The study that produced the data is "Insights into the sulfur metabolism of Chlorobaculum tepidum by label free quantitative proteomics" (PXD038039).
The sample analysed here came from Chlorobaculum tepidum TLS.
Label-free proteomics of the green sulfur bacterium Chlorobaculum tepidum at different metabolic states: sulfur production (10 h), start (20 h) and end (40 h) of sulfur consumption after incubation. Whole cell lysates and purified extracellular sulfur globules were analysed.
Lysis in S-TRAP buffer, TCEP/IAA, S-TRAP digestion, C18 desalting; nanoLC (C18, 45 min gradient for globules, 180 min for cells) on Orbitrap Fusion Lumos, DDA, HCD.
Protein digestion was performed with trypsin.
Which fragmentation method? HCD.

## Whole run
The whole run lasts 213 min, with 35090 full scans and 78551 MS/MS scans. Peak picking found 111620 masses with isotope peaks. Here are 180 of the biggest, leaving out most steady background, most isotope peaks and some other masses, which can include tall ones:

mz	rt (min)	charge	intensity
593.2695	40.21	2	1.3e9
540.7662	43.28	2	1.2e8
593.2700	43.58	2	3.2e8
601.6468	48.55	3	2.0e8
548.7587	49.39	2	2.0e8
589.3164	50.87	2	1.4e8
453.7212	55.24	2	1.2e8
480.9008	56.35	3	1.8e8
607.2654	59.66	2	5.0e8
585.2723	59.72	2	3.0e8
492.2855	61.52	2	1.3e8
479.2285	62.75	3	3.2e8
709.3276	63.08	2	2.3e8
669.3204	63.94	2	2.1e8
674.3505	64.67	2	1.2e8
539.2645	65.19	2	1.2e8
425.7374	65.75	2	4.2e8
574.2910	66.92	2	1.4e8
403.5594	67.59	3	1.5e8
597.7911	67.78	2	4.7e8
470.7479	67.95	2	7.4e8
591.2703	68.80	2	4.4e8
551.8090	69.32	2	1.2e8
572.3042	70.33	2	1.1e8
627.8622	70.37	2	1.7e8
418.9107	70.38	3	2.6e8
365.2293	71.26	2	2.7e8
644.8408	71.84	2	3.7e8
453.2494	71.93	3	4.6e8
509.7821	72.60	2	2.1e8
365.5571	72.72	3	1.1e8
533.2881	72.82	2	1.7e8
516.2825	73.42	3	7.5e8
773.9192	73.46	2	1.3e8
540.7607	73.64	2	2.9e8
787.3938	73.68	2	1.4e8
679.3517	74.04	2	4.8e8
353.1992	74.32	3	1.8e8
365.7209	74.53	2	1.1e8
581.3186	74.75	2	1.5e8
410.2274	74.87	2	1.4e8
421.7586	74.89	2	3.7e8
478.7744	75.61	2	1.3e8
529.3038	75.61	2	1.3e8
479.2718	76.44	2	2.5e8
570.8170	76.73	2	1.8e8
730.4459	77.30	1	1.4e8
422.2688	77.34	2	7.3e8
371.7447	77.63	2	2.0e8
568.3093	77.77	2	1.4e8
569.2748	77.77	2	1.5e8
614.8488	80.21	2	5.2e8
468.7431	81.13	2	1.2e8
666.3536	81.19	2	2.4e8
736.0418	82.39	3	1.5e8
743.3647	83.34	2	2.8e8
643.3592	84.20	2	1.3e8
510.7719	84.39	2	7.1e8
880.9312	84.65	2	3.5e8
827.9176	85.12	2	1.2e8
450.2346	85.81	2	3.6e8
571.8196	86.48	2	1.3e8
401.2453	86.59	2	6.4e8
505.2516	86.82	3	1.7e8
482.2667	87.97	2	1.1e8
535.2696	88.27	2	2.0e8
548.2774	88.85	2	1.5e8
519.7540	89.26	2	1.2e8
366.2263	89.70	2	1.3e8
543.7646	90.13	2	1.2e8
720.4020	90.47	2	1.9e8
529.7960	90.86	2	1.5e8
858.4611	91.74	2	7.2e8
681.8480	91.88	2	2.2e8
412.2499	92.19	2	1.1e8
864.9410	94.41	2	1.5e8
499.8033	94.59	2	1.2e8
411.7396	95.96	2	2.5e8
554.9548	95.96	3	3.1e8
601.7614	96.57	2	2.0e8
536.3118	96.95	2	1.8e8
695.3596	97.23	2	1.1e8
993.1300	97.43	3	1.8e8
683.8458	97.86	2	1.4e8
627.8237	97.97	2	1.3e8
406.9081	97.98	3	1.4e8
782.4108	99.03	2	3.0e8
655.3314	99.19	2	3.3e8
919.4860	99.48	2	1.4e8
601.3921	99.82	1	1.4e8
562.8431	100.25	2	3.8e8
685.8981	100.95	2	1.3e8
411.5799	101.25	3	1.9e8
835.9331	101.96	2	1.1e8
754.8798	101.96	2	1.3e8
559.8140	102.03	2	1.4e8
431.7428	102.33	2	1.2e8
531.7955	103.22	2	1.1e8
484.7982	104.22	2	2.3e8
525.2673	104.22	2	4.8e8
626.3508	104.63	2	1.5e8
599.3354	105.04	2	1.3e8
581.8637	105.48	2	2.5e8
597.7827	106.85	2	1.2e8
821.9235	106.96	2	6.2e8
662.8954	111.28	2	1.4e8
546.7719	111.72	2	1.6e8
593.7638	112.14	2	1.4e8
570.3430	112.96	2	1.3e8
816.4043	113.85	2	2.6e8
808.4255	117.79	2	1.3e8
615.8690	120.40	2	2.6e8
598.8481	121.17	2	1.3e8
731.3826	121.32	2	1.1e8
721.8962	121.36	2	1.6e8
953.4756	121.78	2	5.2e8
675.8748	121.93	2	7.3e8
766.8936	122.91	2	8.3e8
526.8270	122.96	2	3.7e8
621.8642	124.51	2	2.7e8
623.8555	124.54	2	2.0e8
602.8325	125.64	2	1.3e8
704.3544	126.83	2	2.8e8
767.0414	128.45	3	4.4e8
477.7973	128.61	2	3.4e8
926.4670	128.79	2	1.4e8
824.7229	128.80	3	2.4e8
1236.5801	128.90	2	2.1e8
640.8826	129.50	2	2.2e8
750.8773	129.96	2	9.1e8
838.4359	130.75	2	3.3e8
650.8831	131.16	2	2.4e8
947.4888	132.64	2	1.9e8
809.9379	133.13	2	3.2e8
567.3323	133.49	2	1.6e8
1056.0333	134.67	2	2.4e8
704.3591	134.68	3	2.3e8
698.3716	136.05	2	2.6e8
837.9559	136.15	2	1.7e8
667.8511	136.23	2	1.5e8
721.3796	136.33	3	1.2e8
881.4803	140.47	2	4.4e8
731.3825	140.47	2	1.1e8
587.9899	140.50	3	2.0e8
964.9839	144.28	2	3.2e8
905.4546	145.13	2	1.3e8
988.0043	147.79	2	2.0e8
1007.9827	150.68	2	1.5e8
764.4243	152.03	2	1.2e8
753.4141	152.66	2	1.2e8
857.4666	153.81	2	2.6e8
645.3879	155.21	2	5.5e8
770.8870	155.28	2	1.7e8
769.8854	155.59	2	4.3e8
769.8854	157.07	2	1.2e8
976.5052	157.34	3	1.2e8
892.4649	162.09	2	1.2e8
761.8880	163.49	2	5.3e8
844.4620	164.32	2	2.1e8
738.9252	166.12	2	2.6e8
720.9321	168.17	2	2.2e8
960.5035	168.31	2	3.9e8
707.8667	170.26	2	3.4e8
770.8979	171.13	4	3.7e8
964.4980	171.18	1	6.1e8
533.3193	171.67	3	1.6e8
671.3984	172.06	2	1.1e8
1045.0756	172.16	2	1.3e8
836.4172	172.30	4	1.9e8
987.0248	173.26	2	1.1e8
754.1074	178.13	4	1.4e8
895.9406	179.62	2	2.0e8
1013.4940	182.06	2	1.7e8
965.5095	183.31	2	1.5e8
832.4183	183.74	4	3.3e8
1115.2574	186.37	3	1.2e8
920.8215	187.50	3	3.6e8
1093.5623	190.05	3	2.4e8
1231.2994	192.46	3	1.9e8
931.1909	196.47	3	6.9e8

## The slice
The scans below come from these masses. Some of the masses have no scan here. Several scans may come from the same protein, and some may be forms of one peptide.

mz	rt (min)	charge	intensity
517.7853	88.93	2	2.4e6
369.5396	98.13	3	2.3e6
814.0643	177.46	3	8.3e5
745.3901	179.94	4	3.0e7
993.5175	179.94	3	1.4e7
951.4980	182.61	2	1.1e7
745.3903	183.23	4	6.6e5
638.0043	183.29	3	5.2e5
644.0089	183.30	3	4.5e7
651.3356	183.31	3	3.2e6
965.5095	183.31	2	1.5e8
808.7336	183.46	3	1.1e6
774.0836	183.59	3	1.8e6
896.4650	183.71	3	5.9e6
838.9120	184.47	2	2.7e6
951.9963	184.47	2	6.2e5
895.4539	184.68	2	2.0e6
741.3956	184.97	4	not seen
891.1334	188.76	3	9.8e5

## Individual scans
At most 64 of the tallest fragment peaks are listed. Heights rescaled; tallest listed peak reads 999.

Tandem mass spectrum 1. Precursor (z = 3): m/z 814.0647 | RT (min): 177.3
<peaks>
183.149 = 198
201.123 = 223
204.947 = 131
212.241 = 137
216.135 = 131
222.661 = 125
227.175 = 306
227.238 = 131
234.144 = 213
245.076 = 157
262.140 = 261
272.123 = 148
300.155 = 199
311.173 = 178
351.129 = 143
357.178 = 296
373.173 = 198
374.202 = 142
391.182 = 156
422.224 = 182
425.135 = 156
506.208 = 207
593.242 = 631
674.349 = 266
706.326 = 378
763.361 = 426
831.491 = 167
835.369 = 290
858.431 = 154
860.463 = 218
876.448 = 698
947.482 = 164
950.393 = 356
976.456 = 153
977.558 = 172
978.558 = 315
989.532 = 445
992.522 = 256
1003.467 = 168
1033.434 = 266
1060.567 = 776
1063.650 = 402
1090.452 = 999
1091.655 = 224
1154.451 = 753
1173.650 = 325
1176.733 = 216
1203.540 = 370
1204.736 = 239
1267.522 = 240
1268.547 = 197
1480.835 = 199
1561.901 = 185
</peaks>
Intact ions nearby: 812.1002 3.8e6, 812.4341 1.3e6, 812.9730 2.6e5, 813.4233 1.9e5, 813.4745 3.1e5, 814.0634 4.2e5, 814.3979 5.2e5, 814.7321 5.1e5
What it could be:
* YKDLQDIIAILGM(+15.99)DELSDEDK, probability 99%
Peak labels: y2 262.140, y3 391.182, y4 506.208, y5 593.242, y6 706.326, y7 835.369, y8 950.393, y10 1154.451, b6 763.361, b7 876.448, b8 989.532, b9 1060.567, b10 1173.650, y3-18 373.173, y9-64 1033.434, y10-64 1090.452, y11-64 1203.540, b7-18 858.431, LS internal 201.123, II internal 227.175, DE internal 245.076, DLQ internal 357.178

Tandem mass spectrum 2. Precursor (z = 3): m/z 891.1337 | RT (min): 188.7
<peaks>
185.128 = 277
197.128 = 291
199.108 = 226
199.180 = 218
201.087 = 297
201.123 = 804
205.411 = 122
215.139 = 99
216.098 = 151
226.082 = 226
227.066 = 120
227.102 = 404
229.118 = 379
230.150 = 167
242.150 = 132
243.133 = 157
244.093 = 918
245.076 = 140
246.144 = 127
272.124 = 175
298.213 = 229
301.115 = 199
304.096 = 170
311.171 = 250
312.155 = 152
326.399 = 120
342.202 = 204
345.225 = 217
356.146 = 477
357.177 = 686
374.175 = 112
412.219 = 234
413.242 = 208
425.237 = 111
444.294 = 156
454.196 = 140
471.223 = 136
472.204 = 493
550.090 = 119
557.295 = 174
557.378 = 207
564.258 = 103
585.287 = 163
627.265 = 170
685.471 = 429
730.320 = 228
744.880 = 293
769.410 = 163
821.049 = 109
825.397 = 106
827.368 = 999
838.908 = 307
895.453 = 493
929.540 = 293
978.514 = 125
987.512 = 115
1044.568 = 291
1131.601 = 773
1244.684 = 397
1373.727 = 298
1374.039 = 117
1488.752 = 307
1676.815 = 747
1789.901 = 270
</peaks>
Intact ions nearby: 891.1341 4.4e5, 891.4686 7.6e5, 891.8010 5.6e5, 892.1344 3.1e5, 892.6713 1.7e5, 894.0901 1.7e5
What it could be:
* DLQDIIAILGMDELSDEDKLVVAR, probability 99%
Peak labels: y3 345.225, y4 444.294, y5 557.378, y6 685.471, y8 929.540, y9 1044.568, y10 1131.601, y11 1244.684, y12 1373.727, y13 1488.752, y13^2 744.880, y15 1676.815, y15^2 838.908, y16 1789.901, y16^2 895.453, y18^2 987.512, b2 229.118, b3 357.177, b4 472.204, b5 585.287, b7 769.410, y10-18^2 557.295, y18-18^2 978.514, b4-18 454.196, a2 201.123, IA internal 185.128, EL-28 internal 215.139, QD-28 internal 216.098, DE-18 internal 227.066, LQ internal 242.150, EL internal 243.133, QD internal 244.093, DE internal 245.076, IIA internal 298.213, GMD internal 304.096, DII internal 342.202, DIIA internal 413.242

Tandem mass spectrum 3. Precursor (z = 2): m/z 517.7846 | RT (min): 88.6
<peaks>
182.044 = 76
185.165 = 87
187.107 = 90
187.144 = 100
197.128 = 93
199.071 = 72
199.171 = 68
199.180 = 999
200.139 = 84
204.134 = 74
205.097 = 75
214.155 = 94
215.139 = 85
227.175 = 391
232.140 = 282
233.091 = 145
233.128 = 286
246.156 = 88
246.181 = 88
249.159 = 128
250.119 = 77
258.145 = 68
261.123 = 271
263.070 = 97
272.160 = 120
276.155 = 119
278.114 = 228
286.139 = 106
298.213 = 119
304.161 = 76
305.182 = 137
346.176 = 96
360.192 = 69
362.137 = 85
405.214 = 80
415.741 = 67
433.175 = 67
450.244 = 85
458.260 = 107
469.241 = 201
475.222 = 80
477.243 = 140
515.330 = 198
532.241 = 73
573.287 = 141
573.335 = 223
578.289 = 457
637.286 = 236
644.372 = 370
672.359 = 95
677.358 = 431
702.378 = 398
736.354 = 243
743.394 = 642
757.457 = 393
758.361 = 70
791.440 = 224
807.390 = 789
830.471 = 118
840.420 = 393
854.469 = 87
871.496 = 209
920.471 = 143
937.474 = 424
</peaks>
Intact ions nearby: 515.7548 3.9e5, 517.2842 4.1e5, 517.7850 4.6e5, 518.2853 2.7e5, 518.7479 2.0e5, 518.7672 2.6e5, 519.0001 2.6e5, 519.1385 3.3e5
What it could be:
* GFKEIIDGR, probability 80%
Peak labels: y2 232.140, y5 573.335, y6 702.378, y7 830.471, y7^2 415.741, b2 205.097
Probable second peptide in the scan: LLAVDM(+15.99)VEK, 2+, precursor 517.28. Ions: b2 227.175, y2 276.155, b3 298.213, y5 637.286, y6 736.354, y7 807.390, y8 920.471

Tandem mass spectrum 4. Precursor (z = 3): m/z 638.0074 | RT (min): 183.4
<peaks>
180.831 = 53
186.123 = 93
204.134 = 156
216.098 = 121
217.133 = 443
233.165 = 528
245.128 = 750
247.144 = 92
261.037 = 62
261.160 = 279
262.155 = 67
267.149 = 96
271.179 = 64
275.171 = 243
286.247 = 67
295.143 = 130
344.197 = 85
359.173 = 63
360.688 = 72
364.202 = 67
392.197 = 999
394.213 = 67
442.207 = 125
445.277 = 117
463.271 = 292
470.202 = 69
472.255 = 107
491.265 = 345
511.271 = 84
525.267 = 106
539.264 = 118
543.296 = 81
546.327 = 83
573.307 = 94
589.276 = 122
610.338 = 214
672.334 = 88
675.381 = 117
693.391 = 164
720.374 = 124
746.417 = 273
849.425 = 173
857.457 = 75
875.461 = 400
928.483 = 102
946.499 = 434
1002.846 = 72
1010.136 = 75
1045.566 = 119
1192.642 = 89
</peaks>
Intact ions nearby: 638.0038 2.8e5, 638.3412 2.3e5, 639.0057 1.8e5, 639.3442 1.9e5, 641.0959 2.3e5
What it could be: no reliable match

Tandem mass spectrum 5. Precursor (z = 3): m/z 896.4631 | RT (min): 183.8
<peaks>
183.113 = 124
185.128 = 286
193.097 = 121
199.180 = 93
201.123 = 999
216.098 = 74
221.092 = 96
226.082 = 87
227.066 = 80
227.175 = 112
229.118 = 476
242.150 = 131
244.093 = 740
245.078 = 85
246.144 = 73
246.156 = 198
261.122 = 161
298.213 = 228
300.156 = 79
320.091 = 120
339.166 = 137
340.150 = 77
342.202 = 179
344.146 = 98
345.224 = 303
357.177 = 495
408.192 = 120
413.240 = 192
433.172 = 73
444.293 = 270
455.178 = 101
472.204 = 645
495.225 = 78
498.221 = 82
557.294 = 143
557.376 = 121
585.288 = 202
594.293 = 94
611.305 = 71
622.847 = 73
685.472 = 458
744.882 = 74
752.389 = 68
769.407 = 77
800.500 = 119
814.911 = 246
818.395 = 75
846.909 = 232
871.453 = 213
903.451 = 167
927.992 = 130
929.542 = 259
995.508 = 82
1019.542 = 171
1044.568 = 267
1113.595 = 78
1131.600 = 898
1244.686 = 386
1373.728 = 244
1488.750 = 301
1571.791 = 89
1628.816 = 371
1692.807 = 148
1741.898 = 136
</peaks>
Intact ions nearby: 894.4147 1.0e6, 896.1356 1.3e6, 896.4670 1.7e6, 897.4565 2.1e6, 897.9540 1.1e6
Compared with scan 2, this peptide measures about 15.99 Da heavier. Shared peaks include that scan's y6, y8, y9, y10, y11, y12, y13 and y13^2. Shifted by that mass, divided by the ion's charge: that scan's y15 to 1692.807, y15^2 to 846.909, y16^2 to 903.451, y18^2 to 995.508.
What it could be:
* DLQDIIAILGM(+15.99)DELSDEDKLVVAR, probability 99%
Peak labels: y2 246.156, y3 345.224, y4 444.293, y5 557.376, y6 685.472, y7 800.500, y8 929.542, y9 1044.568, y10 1131.600, y11 1244.686, y11^2 622.847, y12 1373.728, y13 1488.750, y13^2 744.882, y14^2 818.395, y15 1692.807, y15^2 846.909, y16^2 903.451, y18^2 995.508, b2 229.118, b3 357.177, b4 472.204, b5 585.288, b7 769.407, y10-18 1113.595, y10-18^2 557.294, y14-64 1571.791, y15-64 1628.816, y15-64^2 814.911, y16-64 1741.898, y16-64^2 871.453, b3-18 339.166, b3-17 340.150, b4-17 455.178, b7-17 752.389, a2 201.123, IA internal 185.128, II-28 internal 199.180, QD-28 internal 216.098, DE-18 internal 227.066, II internal 227.175, LQ internal 242.150, QD internal 244.093, DE internal 245.078, IIA internal 298.213, GM(+15.99)D internal 320.091, DII internal 342.202, DIIA internal 413.240, LGM(+15.99)D internal 433.172

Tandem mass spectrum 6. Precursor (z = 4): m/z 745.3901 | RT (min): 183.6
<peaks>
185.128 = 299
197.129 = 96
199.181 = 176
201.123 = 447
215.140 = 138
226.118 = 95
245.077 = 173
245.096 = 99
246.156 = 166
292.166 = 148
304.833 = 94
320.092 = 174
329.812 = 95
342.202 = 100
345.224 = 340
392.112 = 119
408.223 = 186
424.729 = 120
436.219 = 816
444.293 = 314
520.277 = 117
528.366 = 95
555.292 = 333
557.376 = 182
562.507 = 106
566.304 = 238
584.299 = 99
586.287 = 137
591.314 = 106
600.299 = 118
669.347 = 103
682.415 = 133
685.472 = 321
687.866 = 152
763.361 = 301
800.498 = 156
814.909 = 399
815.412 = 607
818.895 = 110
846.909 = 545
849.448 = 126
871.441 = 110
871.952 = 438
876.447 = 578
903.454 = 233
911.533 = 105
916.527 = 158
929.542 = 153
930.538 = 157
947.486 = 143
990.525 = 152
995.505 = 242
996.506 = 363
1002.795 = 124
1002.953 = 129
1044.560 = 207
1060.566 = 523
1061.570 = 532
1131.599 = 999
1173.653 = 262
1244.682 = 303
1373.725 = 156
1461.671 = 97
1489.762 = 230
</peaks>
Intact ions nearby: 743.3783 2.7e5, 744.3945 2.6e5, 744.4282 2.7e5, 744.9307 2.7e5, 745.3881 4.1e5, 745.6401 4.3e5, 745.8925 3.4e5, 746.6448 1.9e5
Relative to scan 5, the neutral mass is about 291.16 Da heavier. The peaks in common include scan 5's y8, y9, y10, y11, y12, y15^2, y16^2 and y18^2. Shifted by that mass: that scan's b2 to 520.277 (b4 here), b4 to 763.361 (b6 here), b5 to 876.447 (b7 here), b7 to 1060.566 (b9 here).
What it could be:
* YKDLQDIIAILGM(+15.99)DELSDEDKLVVAR, probability 99%
Peak labels: y2 246.156, y3 345.224, y4 444.293, y5 557.376, y6 685.472, y7 800.498, y8 929.542, y9 1044.560, y10 1131.599, y10^2 566.304, y11 1244.682, y12 1373.725, y15^2 846.909, y16^2 903.454, y18^2 995.505, b2 292.166, b4 520.277, b6 763.361, b7 876.447, b9 1060.566, b10 1173.653, y8-18 911.533, y15-64^2 814.909, IA internal 185.128, LS internal 201.123, DE internal 245.077, GM(+15.99)D internal 320.092, DII internal 342.202, M(+15.99)DE internal 392.112, y15-64^2 isotope 815.412, y8 isotope 930.538, b9 isotope 1061.570

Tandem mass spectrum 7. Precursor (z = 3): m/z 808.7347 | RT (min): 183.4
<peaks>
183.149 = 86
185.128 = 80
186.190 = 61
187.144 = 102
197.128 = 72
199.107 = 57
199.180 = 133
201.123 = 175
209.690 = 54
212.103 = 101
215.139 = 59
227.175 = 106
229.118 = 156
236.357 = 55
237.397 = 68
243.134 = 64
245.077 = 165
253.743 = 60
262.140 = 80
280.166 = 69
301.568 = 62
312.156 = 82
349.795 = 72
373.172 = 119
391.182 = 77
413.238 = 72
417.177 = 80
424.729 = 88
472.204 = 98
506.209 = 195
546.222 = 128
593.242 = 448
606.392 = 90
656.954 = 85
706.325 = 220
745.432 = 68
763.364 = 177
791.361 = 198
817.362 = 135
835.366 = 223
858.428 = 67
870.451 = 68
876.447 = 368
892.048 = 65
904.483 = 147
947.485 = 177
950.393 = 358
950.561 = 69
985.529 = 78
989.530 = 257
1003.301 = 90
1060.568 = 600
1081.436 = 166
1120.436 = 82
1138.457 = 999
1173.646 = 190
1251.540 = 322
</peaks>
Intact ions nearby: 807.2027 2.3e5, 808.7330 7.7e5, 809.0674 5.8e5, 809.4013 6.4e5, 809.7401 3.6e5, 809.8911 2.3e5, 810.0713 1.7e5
Against scan 1, the neutral mass is about 15.99 Da lighter. The peaks in common include scan 1's b10, y2, y3, y4, y5, y6, y7 and y8. Shifted by that mass: that scan's y10 to 1138.457.
What it could be:
* YKDLQDIIAILGMDELSDEDK, probability 99%
Peak labels: y2 262.140, y3 391.182, y4 506.209, y5 593.242, y6 706.325, y7 835.366, y8 950.393, y9 1081.436, y10 1138.457, y11 1251.540, b6 763.364, b7 876.447, b8 989.530, b9 1060.568, b10 1173.646, y3-18 373.172, y7-18 817.362, y10-18 1120.436, b7-18 858.428, IA internal 185.128, II-28 internal 199.180, LS internal 201.123, EL-28 internal 215.139, II internal 227.175, DL internal 229.118, EL internal 243.134, DE internal 245.077, DIIA internal 413.238, LGMD internal 417.177, DLQD internal 472.204

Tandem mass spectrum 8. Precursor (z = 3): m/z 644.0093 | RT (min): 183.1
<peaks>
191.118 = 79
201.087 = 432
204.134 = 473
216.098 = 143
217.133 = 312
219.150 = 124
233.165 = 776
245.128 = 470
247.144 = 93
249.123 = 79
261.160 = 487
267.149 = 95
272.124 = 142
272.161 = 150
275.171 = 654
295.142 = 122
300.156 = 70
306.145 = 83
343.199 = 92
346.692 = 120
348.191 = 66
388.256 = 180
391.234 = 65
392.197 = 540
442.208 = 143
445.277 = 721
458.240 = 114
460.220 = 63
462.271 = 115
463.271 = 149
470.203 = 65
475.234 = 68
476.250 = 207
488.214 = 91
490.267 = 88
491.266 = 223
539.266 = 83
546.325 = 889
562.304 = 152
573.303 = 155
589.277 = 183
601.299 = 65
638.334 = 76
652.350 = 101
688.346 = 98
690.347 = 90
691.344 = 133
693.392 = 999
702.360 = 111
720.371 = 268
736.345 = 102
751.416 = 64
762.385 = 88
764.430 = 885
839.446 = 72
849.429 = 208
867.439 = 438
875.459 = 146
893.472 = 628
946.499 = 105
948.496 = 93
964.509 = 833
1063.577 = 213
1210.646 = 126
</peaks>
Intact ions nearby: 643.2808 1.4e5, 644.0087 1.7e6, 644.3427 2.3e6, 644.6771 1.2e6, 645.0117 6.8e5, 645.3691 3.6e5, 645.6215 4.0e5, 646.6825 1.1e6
What it could be:
* FLSQPFFVAEAFTGLAGK, probability 99%
Peak labels: y2 204.134, y3 275.171, y4 388.256, y5 445.277, y6 546.325, y7 693.392, y8 764.430, y9 893.472, y10 964.509, y11 1063.577, y12 1210.646, b2 261.160, b3 348.191, b4 476.250, b5 573.303, b6 720.371, b7 867.439, y9-18 875.459, y10-18 946.499, b4-18 458.240, b6-18 702.360, b7-18 849.429, b8-18 948.496, a2 233.165, a7 839.446, p-17^3 638.334, AE internal 201.087, SQ internal 216.098, PF-28 internal 217.133, FV-28 internal 219.150, PF internal 245.128, FV internal 247.144, FT internal 249.123, FF-28 internal 267.149, AEA internal 272.124, TGL internal 272.161, FF internal 295.142, VAE internal 300.156, FTG internal 306.145, TGLA internal 343.199, PFF internal 392.197, SQPF internal 460.220, PFFV internal 491.266, PFFVA internal 562.304, PFFVAE internal 691.344

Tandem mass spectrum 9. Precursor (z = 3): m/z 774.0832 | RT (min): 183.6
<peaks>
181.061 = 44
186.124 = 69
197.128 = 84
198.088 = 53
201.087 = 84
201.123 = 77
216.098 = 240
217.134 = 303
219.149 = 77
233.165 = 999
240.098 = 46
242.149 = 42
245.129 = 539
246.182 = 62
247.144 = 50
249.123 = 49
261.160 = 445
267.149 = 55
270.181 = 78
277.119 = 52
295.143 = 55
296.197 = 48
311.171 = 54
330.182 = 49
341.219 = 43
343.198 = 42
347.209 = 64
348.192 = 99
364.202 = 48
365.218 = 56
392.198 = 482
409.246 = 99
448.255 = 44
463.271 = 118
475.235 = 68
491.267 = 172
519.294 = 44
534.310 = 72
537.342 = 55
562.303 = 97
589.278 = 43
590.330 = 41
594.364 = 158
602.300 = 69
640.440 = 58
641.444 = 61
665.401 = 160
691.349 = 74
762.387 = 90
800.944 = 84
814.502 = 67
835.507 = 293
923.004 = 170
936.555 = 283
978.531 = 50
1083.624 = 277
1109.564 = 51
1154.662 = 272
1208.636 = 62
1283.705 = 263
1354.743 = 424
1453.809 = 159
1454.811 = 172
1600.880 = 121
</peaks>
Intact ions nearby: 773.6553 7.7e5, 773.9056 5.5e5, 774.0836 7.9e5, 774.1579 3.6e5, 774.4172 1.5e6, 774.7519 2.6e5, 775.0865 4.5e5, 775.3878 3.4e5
Against scan 8, the neutral mass is about 390.22 Da heavier. Recurring here: that scan's b2 and b3. Shifted by that mass: that scan's y2 to 594.364 (y5 here), y3 to 665.401 (y6 here), y5 to 835.507 (y8 here), y6 to 936.555 (y9 here), y7 to 1083.624 (y10 here).
What it could be:
* FLSQPFFVAEAFTGLAGKYVK, probability 99%
Peak labels: y2 246.182, y3 409.246, y4 537.342, y5 594.364, y6 665.401, y8 835.507, y9 936.555, y10 1083.624, y11 1154.662, y12 1283.705, y13 1354.743, y14 1453.809, y15 1600.880, y15^2 800.944, y17^2 923.004, b2 261.160, b3 348.192, b3-18 330.182, a2 233.165, GK internal 186.124, SQ-18 internal 198.088, AE internal 201.087, LS internal 201.123, SQ internal 216.098, PF-28 internal 217.134, FV-28 internal 219.149, GLA internal 242.149, PF internal 245.129, FV internal 247.144, FT internal 249.123, FF-28 internal 267.149, FF internal 295.143, TGLA internal 343.198, PFF internal 392.198, GKYV internal 448.255, PFFV internal 491.267, PFFVA internal 562.303, PFFVAE internal 691.349, y14 isotope 1454.811

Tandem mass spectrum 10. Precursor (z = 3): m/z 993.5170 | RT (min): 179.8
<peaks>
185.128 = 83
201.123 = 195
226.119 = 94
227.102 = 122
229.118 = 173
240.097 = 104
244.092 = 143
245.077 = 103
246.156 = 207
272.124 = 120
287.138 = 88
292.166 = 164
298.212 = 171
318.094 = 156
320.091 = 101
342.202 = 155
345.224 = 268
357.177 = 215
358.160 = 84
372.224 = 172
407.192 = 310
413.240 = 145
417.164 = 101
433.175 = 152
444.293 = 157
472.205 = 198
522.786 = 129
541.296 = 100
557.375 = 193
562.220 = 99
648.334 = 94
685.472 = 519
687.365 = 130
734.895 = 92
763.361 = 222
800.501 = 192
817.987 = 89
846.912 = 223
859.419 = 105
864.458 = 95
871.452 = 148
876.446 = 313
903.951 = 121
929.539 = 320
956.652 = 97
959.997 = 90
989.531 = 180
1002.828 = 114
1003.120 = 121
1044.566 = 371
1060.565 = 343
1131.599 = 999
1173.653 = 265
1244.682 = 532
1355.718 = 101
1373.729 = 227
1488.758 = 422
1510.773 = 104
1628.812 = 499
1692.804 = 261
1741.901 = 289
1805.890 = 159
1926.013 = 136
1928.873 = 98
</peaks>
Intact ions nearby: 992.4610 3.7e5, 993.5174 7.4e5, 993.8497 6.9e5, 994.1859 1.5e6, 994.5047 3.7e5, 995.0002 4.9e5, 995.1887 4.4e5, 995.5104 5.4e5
The same neutral mass as scan 6, in a different charge state, but 4 min earlier. Recurring here: scan 6's y6, y7, y8, y9, y10, y11, y12 and y15^2.
What it could be:
* YKDLQDIIAILGM(+15.99)DELSDEDKLVVAR, probability 99%
Peak labels: y2 246.156, y3 345.224, y4 444.293, y5 557.375, y6 685.472, y7 800.501, y8 929.539, y9 1044.566, y9^2 522.786, y10 1131.599, y11 1244.682, y12 1373.729, y12^2 687.365, y13 1488.758, y15 1692.804, y15^2 846.912, y16 1805.890, y17^2 959.997, b2 292.166, b3 407.192, b5 648.334, b6 763.361, b7 876.446, b8 989.531, b9 1060.565, b10 1173.653, y12-18 1355.718, y15-64 1628.812, y16-64 1741.901, y18-64 1926.013, b7-17 859.419, IA internal 185.128, LS internal 201.123, DL internal 229.118, QD internal 244.092, DE internal 245.077, IIA internal 298.212, GM(+15.99)D internal 320.091, DII internal 342.202, DLQ internal 357.177, DEL internal 358.160, DIIA internal 413.240, LGM(+15.99)D internal 433.175, DLQD internal 472.205

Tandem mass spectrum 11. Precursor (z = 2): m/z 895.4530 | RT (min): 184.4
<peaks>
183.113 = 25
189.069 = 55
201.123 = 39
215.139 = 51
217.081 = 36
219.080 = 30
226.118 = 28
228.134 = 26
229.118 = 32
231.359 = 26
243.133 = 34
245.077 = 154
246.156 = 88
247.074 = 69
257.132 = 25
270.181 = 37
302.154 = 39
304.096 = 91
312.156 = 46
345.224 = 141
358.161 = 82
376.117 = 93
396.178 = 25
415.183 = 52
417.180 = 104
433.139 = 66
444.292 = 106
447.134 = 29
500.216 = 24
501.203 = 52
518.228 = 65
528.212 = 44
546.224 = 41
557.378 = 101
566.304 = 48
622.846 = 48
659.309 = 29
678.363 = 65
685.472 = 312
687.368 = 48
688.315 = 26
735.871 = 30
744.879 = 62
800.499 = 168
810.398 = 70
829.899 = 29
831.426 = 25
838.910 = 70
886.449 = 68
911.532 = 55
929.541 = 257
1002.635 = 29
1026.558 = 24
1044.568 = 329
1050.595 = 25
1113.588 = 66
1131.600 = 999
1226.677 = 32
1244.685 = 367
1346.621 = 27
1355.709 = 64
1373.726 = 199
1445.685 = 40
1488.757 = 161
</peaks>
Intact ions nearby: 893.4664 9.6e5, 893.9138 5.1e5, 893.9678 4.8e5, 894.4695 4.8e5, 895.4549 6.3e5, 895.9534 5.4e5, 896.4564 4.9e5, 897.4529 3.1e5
Against scan 2, the neutral mass is about 881.49 Da lighter. Shared peaks include scan 2's y8, y9, y10, y11, y12, y13, y13^2 and y15^2.
What it could be:
* LGMDELSDEDKLVVAR, probability 99%
Peak labels: y2 246.156, y3 345.224, y4 444.292, y5 557.378, y6 685.472, y7 800.499, y8 929.541, y9 1044.568, y10 1131.600, y10^2 566.304, y11 1244.685, y11^2 622.846, y12 1373.726, y12^2 687.368, y13 1488.757, y13^2 744.879, y14^2 810.398, y15^2 838.910, b3 302.154, b4 417.180, b5 546.224, b6 659.309, b12 1346.621, b13 1445.685, y8-18 911.532, y9-18 1026.558, y10-18 1113.588, y11-18 1226.677, y12-18 1355.709, y12-18^2 678.363, y13-18^2 735.871, y15-18^2 829.899, b5-18 528.212, a5 518.228, p-18^2 886.449, LS-18 internal 183.113, GM internal 189.069, LS internal 201.123, EL-28 internal 215.139, DE-28 internal 217.081, MD-28 internal 219.080, EL internal 243.133, DE internal 245.077, MD internal 247.074, VVA internal 270.181, GMD internal 304.096, DEL internal 358.161, MDE internal 376.117, GMDE internal 433.139, SDED internal 447.134

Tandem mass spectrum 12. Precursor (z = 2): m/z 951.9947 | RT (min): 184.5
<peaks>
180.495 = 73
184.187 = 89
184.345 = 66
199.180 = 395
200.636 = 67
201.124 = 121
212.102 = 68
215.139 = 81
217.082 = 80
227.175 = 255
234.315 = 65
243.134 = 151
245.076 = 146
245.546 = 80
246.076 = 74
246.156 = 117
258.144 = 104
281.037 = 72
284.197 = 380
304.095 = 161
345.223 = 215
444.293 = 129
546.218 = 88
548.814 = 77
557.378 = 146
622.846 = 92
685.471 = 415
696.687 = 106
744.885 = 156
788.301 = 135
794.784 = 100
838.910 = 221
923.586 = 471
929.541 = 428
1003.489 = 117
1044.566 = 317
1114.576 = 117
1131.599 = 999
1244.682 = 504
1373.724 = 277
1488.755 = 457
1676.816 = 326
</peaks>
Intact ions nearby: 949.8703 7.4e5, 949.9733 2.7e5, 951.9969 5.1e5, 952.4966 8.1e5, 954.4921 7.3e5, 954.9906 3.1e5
Relative to scan 11, the neutral mass is about 113.08 Da heavier. Shared peaks include scan 11's y9, y10, y11, y11^2, y12, y13, y13^2 and y15^2.
What it could be:
* ILGMDELSDEDKLVVAR, probability 99%
Peak labels: y2 246.156, y3 345.223, y4 444.293, y5 557.378, y6 685.471, y8 929.541, y9 1044.566, y10 1131.599, y11 1244.682, y11^2 622.846, y12 1373.724, y13 1488.755, y13^2 744.885, y15 1676.816, y15^2 838.910, b2 227.175, b3 284.197, y10-17 1114.576, a2 199.180, LS internal 201.124, EL-28 internal 215.139, DE-28 internal 217.082, EL internal 243.134, DE internal 245.076, GMD internal 304.095

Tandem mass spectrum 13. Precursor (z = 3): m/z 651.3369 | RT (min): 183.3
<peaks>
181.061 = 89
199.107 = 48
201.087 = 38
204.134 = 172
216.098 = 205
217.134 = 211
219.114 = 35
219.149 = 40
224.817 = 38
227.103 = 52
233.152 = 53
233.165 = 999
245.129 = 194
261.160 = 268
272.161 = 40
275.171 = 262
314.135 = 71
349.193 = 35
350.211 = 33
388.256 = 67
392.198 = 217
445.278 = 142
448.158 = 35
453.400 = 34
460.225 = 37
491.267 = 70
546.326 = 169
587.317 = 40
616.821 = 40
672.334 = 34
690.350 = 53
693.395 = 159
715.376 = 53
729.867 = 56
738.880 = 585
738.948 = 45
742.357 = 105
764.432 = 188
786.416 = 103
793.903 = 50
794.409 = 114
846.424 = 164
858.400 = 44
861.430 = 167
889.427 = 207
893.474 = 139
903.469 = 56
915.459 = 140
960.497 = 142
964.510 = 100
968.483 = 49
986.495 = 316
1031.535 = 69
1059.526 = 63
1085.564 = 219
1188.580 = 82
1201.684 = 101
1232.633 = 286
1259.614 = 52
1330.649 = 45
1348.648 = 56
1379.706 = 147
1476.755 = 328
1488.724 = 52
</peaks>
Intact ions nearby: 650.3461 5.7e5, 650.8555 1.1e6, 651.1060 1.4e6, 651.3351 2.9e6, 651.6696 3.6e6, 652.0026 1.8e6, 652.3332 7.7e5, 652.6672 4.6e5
Relative to scan 8, the neutral mass is about 21.98 Da heavier. The peaks in common include scan 8's b2, y2, y3, y4, y5, y6, y7 and y8. Moved by the same mass: that scan's y9 to 915.459, y10 to 986.495, y11 to 1085.564, y12 to 1232.633.
What it could be:
* FLSQPFFVAEAFTGLAGK with a sodium ion in place of a proton (+21.982 Da) (unlocalised), probability 90%
Peak labels: y2 204.134, y3 275.171, y4 388.256, y5 445.278, y6 546.326, y7 693.395, y8 764.432, y9 915.459, y10 986.495, y11 1085.564, y12 1232.633, y12^2 616.821, y13 1379.706, y13^2 690.350, y14 1476.755, y14^2 738.880, y16^2 846.424, b2 261.160, b10 1188.580, b11 1259.614, y10-18 968.483, y15-18^2 793.903, a2 233.165, SQ internal 216.098, PF-28 internal 217.134, AF internal 219.114, PF internal 245.129, TGL internal 272.161, PFF internal 392.198, PFFV internal 491.267

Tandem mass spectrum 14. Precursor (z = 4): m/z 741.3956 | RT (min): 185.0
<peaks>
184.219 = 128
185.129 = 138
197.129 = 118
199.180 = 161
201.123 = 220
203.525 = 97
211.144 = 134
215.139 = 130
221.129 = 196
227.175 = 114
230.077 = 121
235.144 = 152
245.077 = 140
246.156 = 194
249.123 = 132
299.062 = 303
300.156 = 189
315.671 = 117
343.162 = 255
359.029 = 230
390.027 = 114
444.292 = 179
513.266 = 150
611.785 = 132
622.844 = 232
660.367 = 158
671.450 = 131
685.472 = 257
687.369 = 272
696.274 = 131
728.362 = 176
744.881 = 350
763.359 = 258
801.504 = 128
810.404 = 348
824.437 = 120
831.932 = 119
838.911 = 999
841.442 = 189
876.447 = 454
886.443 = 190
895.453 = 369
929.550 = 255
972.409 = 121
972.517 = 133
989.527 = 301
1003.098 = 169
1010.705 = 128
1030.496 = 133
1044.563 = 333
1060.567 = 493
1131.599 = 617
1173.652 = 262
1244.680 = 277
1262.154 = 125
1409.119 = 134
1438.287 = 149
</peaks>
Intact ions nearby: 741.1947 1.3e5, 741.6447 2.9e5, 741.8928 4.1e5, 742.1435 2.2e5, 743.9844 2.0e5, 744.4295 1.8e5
Compared with scan 10, the neutral mass is about 15.98 Da lighter. Recurring here: that scan's y2, y4, y6, y8, y9, y10, y11 and y12^2. Shifted by that mass, divided by the ion's charge: scan 10's y15^2 to 838.911.
What it could be:
* YKDLQDIIAILGMDELSDEDKLVVAR, probability 90%
Peak labels: y2 246.156, y4 444.292, y6 685.472, y8 929.550, y9 1044.563, y10 1131.599, y11 1244.680, y11^2 622.844, y12^2 687.369, y13^2 744.881, y14^2 810.404, y15^2 838.911, y16^2 895.453, b6 763.359, b7 876.447, b8 989.527, b9 1060.567, b10 1173.652, y16-18^2 886.443, IA internal 185.129, II-28 internal 199.180, LS internal 201.123, II internal 227.175, DE internal 245.077

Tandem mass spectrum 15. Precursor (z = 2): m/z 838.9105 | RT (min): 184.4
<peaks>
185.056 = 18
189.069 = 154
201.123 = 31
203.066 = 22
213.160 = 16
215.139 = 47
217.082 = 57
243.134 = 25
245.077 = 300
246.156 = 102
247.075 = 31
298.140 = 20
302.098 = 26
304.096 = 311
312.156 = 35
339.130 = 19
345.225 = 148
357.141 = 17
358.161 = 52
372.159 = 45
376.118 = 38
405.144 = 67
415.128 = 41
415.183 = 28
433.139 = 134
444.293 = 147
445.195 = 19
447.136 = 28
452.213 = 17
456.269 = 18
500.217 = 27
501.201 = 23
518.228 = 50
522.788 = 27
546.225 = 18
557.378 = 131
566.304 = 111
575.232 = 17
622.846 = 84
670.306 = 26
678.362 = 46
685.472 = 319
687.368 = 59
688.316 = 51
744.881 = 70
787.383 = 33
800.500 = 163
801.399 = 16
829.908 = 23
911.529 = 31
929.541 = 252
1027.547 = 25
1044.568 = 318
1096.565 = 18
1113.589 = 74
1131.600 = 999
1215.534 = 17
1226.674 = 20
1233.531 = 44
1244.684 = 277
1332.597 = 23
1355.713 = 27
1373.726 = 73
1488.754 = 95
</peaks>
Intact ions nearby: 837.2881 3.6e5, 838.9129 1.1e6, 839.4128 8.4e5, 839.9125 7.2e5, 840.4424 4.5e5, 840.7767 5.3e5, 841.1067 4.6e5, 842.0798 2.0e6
Against scan 11, the neutral mass is about 113.09 Da lighter. The peaks in common include scan 11's y10, y10^2, y11, y11^2, y12, y12^2, y13 and y13^2. Shifted by that mass: that scan's b3 to 189.069 (b2 here), b4 to 304.096 (b3 here), b5 to 433.139 (b4 here), b6 to 546.225 (b5 here), b12 to 1233.531 (b11 here).
What it could be:
* GMDELSDEDKLVVAR, probability 99%
Peak labels: y2 246.156, y3 345.225, y4 444.293, y5 557.378, y6 685.472, y7 800.500, y8 929.541, y9 1044.568, y9^2 522.788, y10 1131.600, y10^2 566.304, y11 1244.684, y11^2 622.846, y12 1373.726, y12^2 687.368, y13 1488.754, y13^2 744.881, b2 189.069, b3 304.096, b4 433.139, b5 546.225, b11 1233.531, b12 1332.597, y8-18 911.529, y8-18^2 456.269, y9-17 1027.547, y10-18 1113.589, y11-18 1226.674, y12-18 1355.713, y12-18^2 678.362, y14-18^2 801.399, b4-18 415.128, a4 405.144, a5 518.228, p-18^2 829.908, SD-18 internal 185.056, LS internal 201.123, SD internal 203.066, LV internal 213.160, EL-28 internal 215.139, DE-28 internal 217.082, EL internal 243.134, DE internal 245.077, MD internal 247.075, DEL internal 358.161, MDE internal 376.118, DELS internal 445.195, SDED internal 447.136

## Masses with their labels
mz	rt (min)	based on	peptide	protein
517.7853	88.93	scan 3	GFKEIIDGR (uncertain)	atpD2, if the peptide is right
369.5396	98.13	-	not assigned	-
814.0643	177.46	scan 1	YKDLQDIIAILGM(+15.99)DELSDEDK	atpD2
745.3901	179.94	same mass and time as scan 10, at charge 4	YKDLQDIIAILGM(+15.99)DELSDEDKLVVAR	atpD2
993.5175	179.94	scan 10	YKDLQDIIAILGM(+15.99)DELSDEDKLVVAR	atpD2
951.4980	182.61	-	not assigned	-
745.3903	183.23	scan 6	YKDLQDIIAILGM(+15.99)DELSDEDKLVVAR	atpD2
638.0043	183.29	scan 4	not assigned	-
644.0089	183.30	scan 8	FLSQPFFVAEAFTGLAGK	atpD2
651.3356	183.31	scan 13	FLSQPFFVAEAFTGLAGK and a sodium ion in place of a proton (+21.982 Da), position not fixed by the fragments	atpD2
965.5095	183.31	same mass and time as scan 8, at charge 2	FLSQPFFVAEAFTGLAGK	atpD2
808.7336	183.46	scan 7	YKDLQDIIAILGMDELSDEDK	atpD2
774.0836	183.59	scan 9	FLSQPFFVAEAFTGLAGKYVK	atpD2
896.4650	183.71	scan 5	DLQDIIAILGM(+15.99)DELSDEDKLVVAR	atpD2
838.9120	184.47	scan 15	GMDELSDEDKLVVAR	atpD2
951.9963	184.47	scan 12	ILGMDELSDEDKLVVAR	atpD2
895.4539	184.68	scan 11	LGMDELSDEDKLVVAR	atpD2
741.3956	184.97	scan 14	YKDLQDIIAILGMDELSDEDKLVVAR	atpD2
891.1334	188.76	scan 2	DLQDIIAILGMDELSDEDKLVVAR	atpD2

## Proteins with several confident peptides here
- Scans 1, 2, 5, 6, 7, 8, 9, 10, 11, 12, 13, 14 and 15: 8 peptides of ATP synthase subunit beta 2 (atpD2, Q8KAC9). These scans cover residues 370-395 and 402-422 of its 462 residues. Scan 3 may belong here too.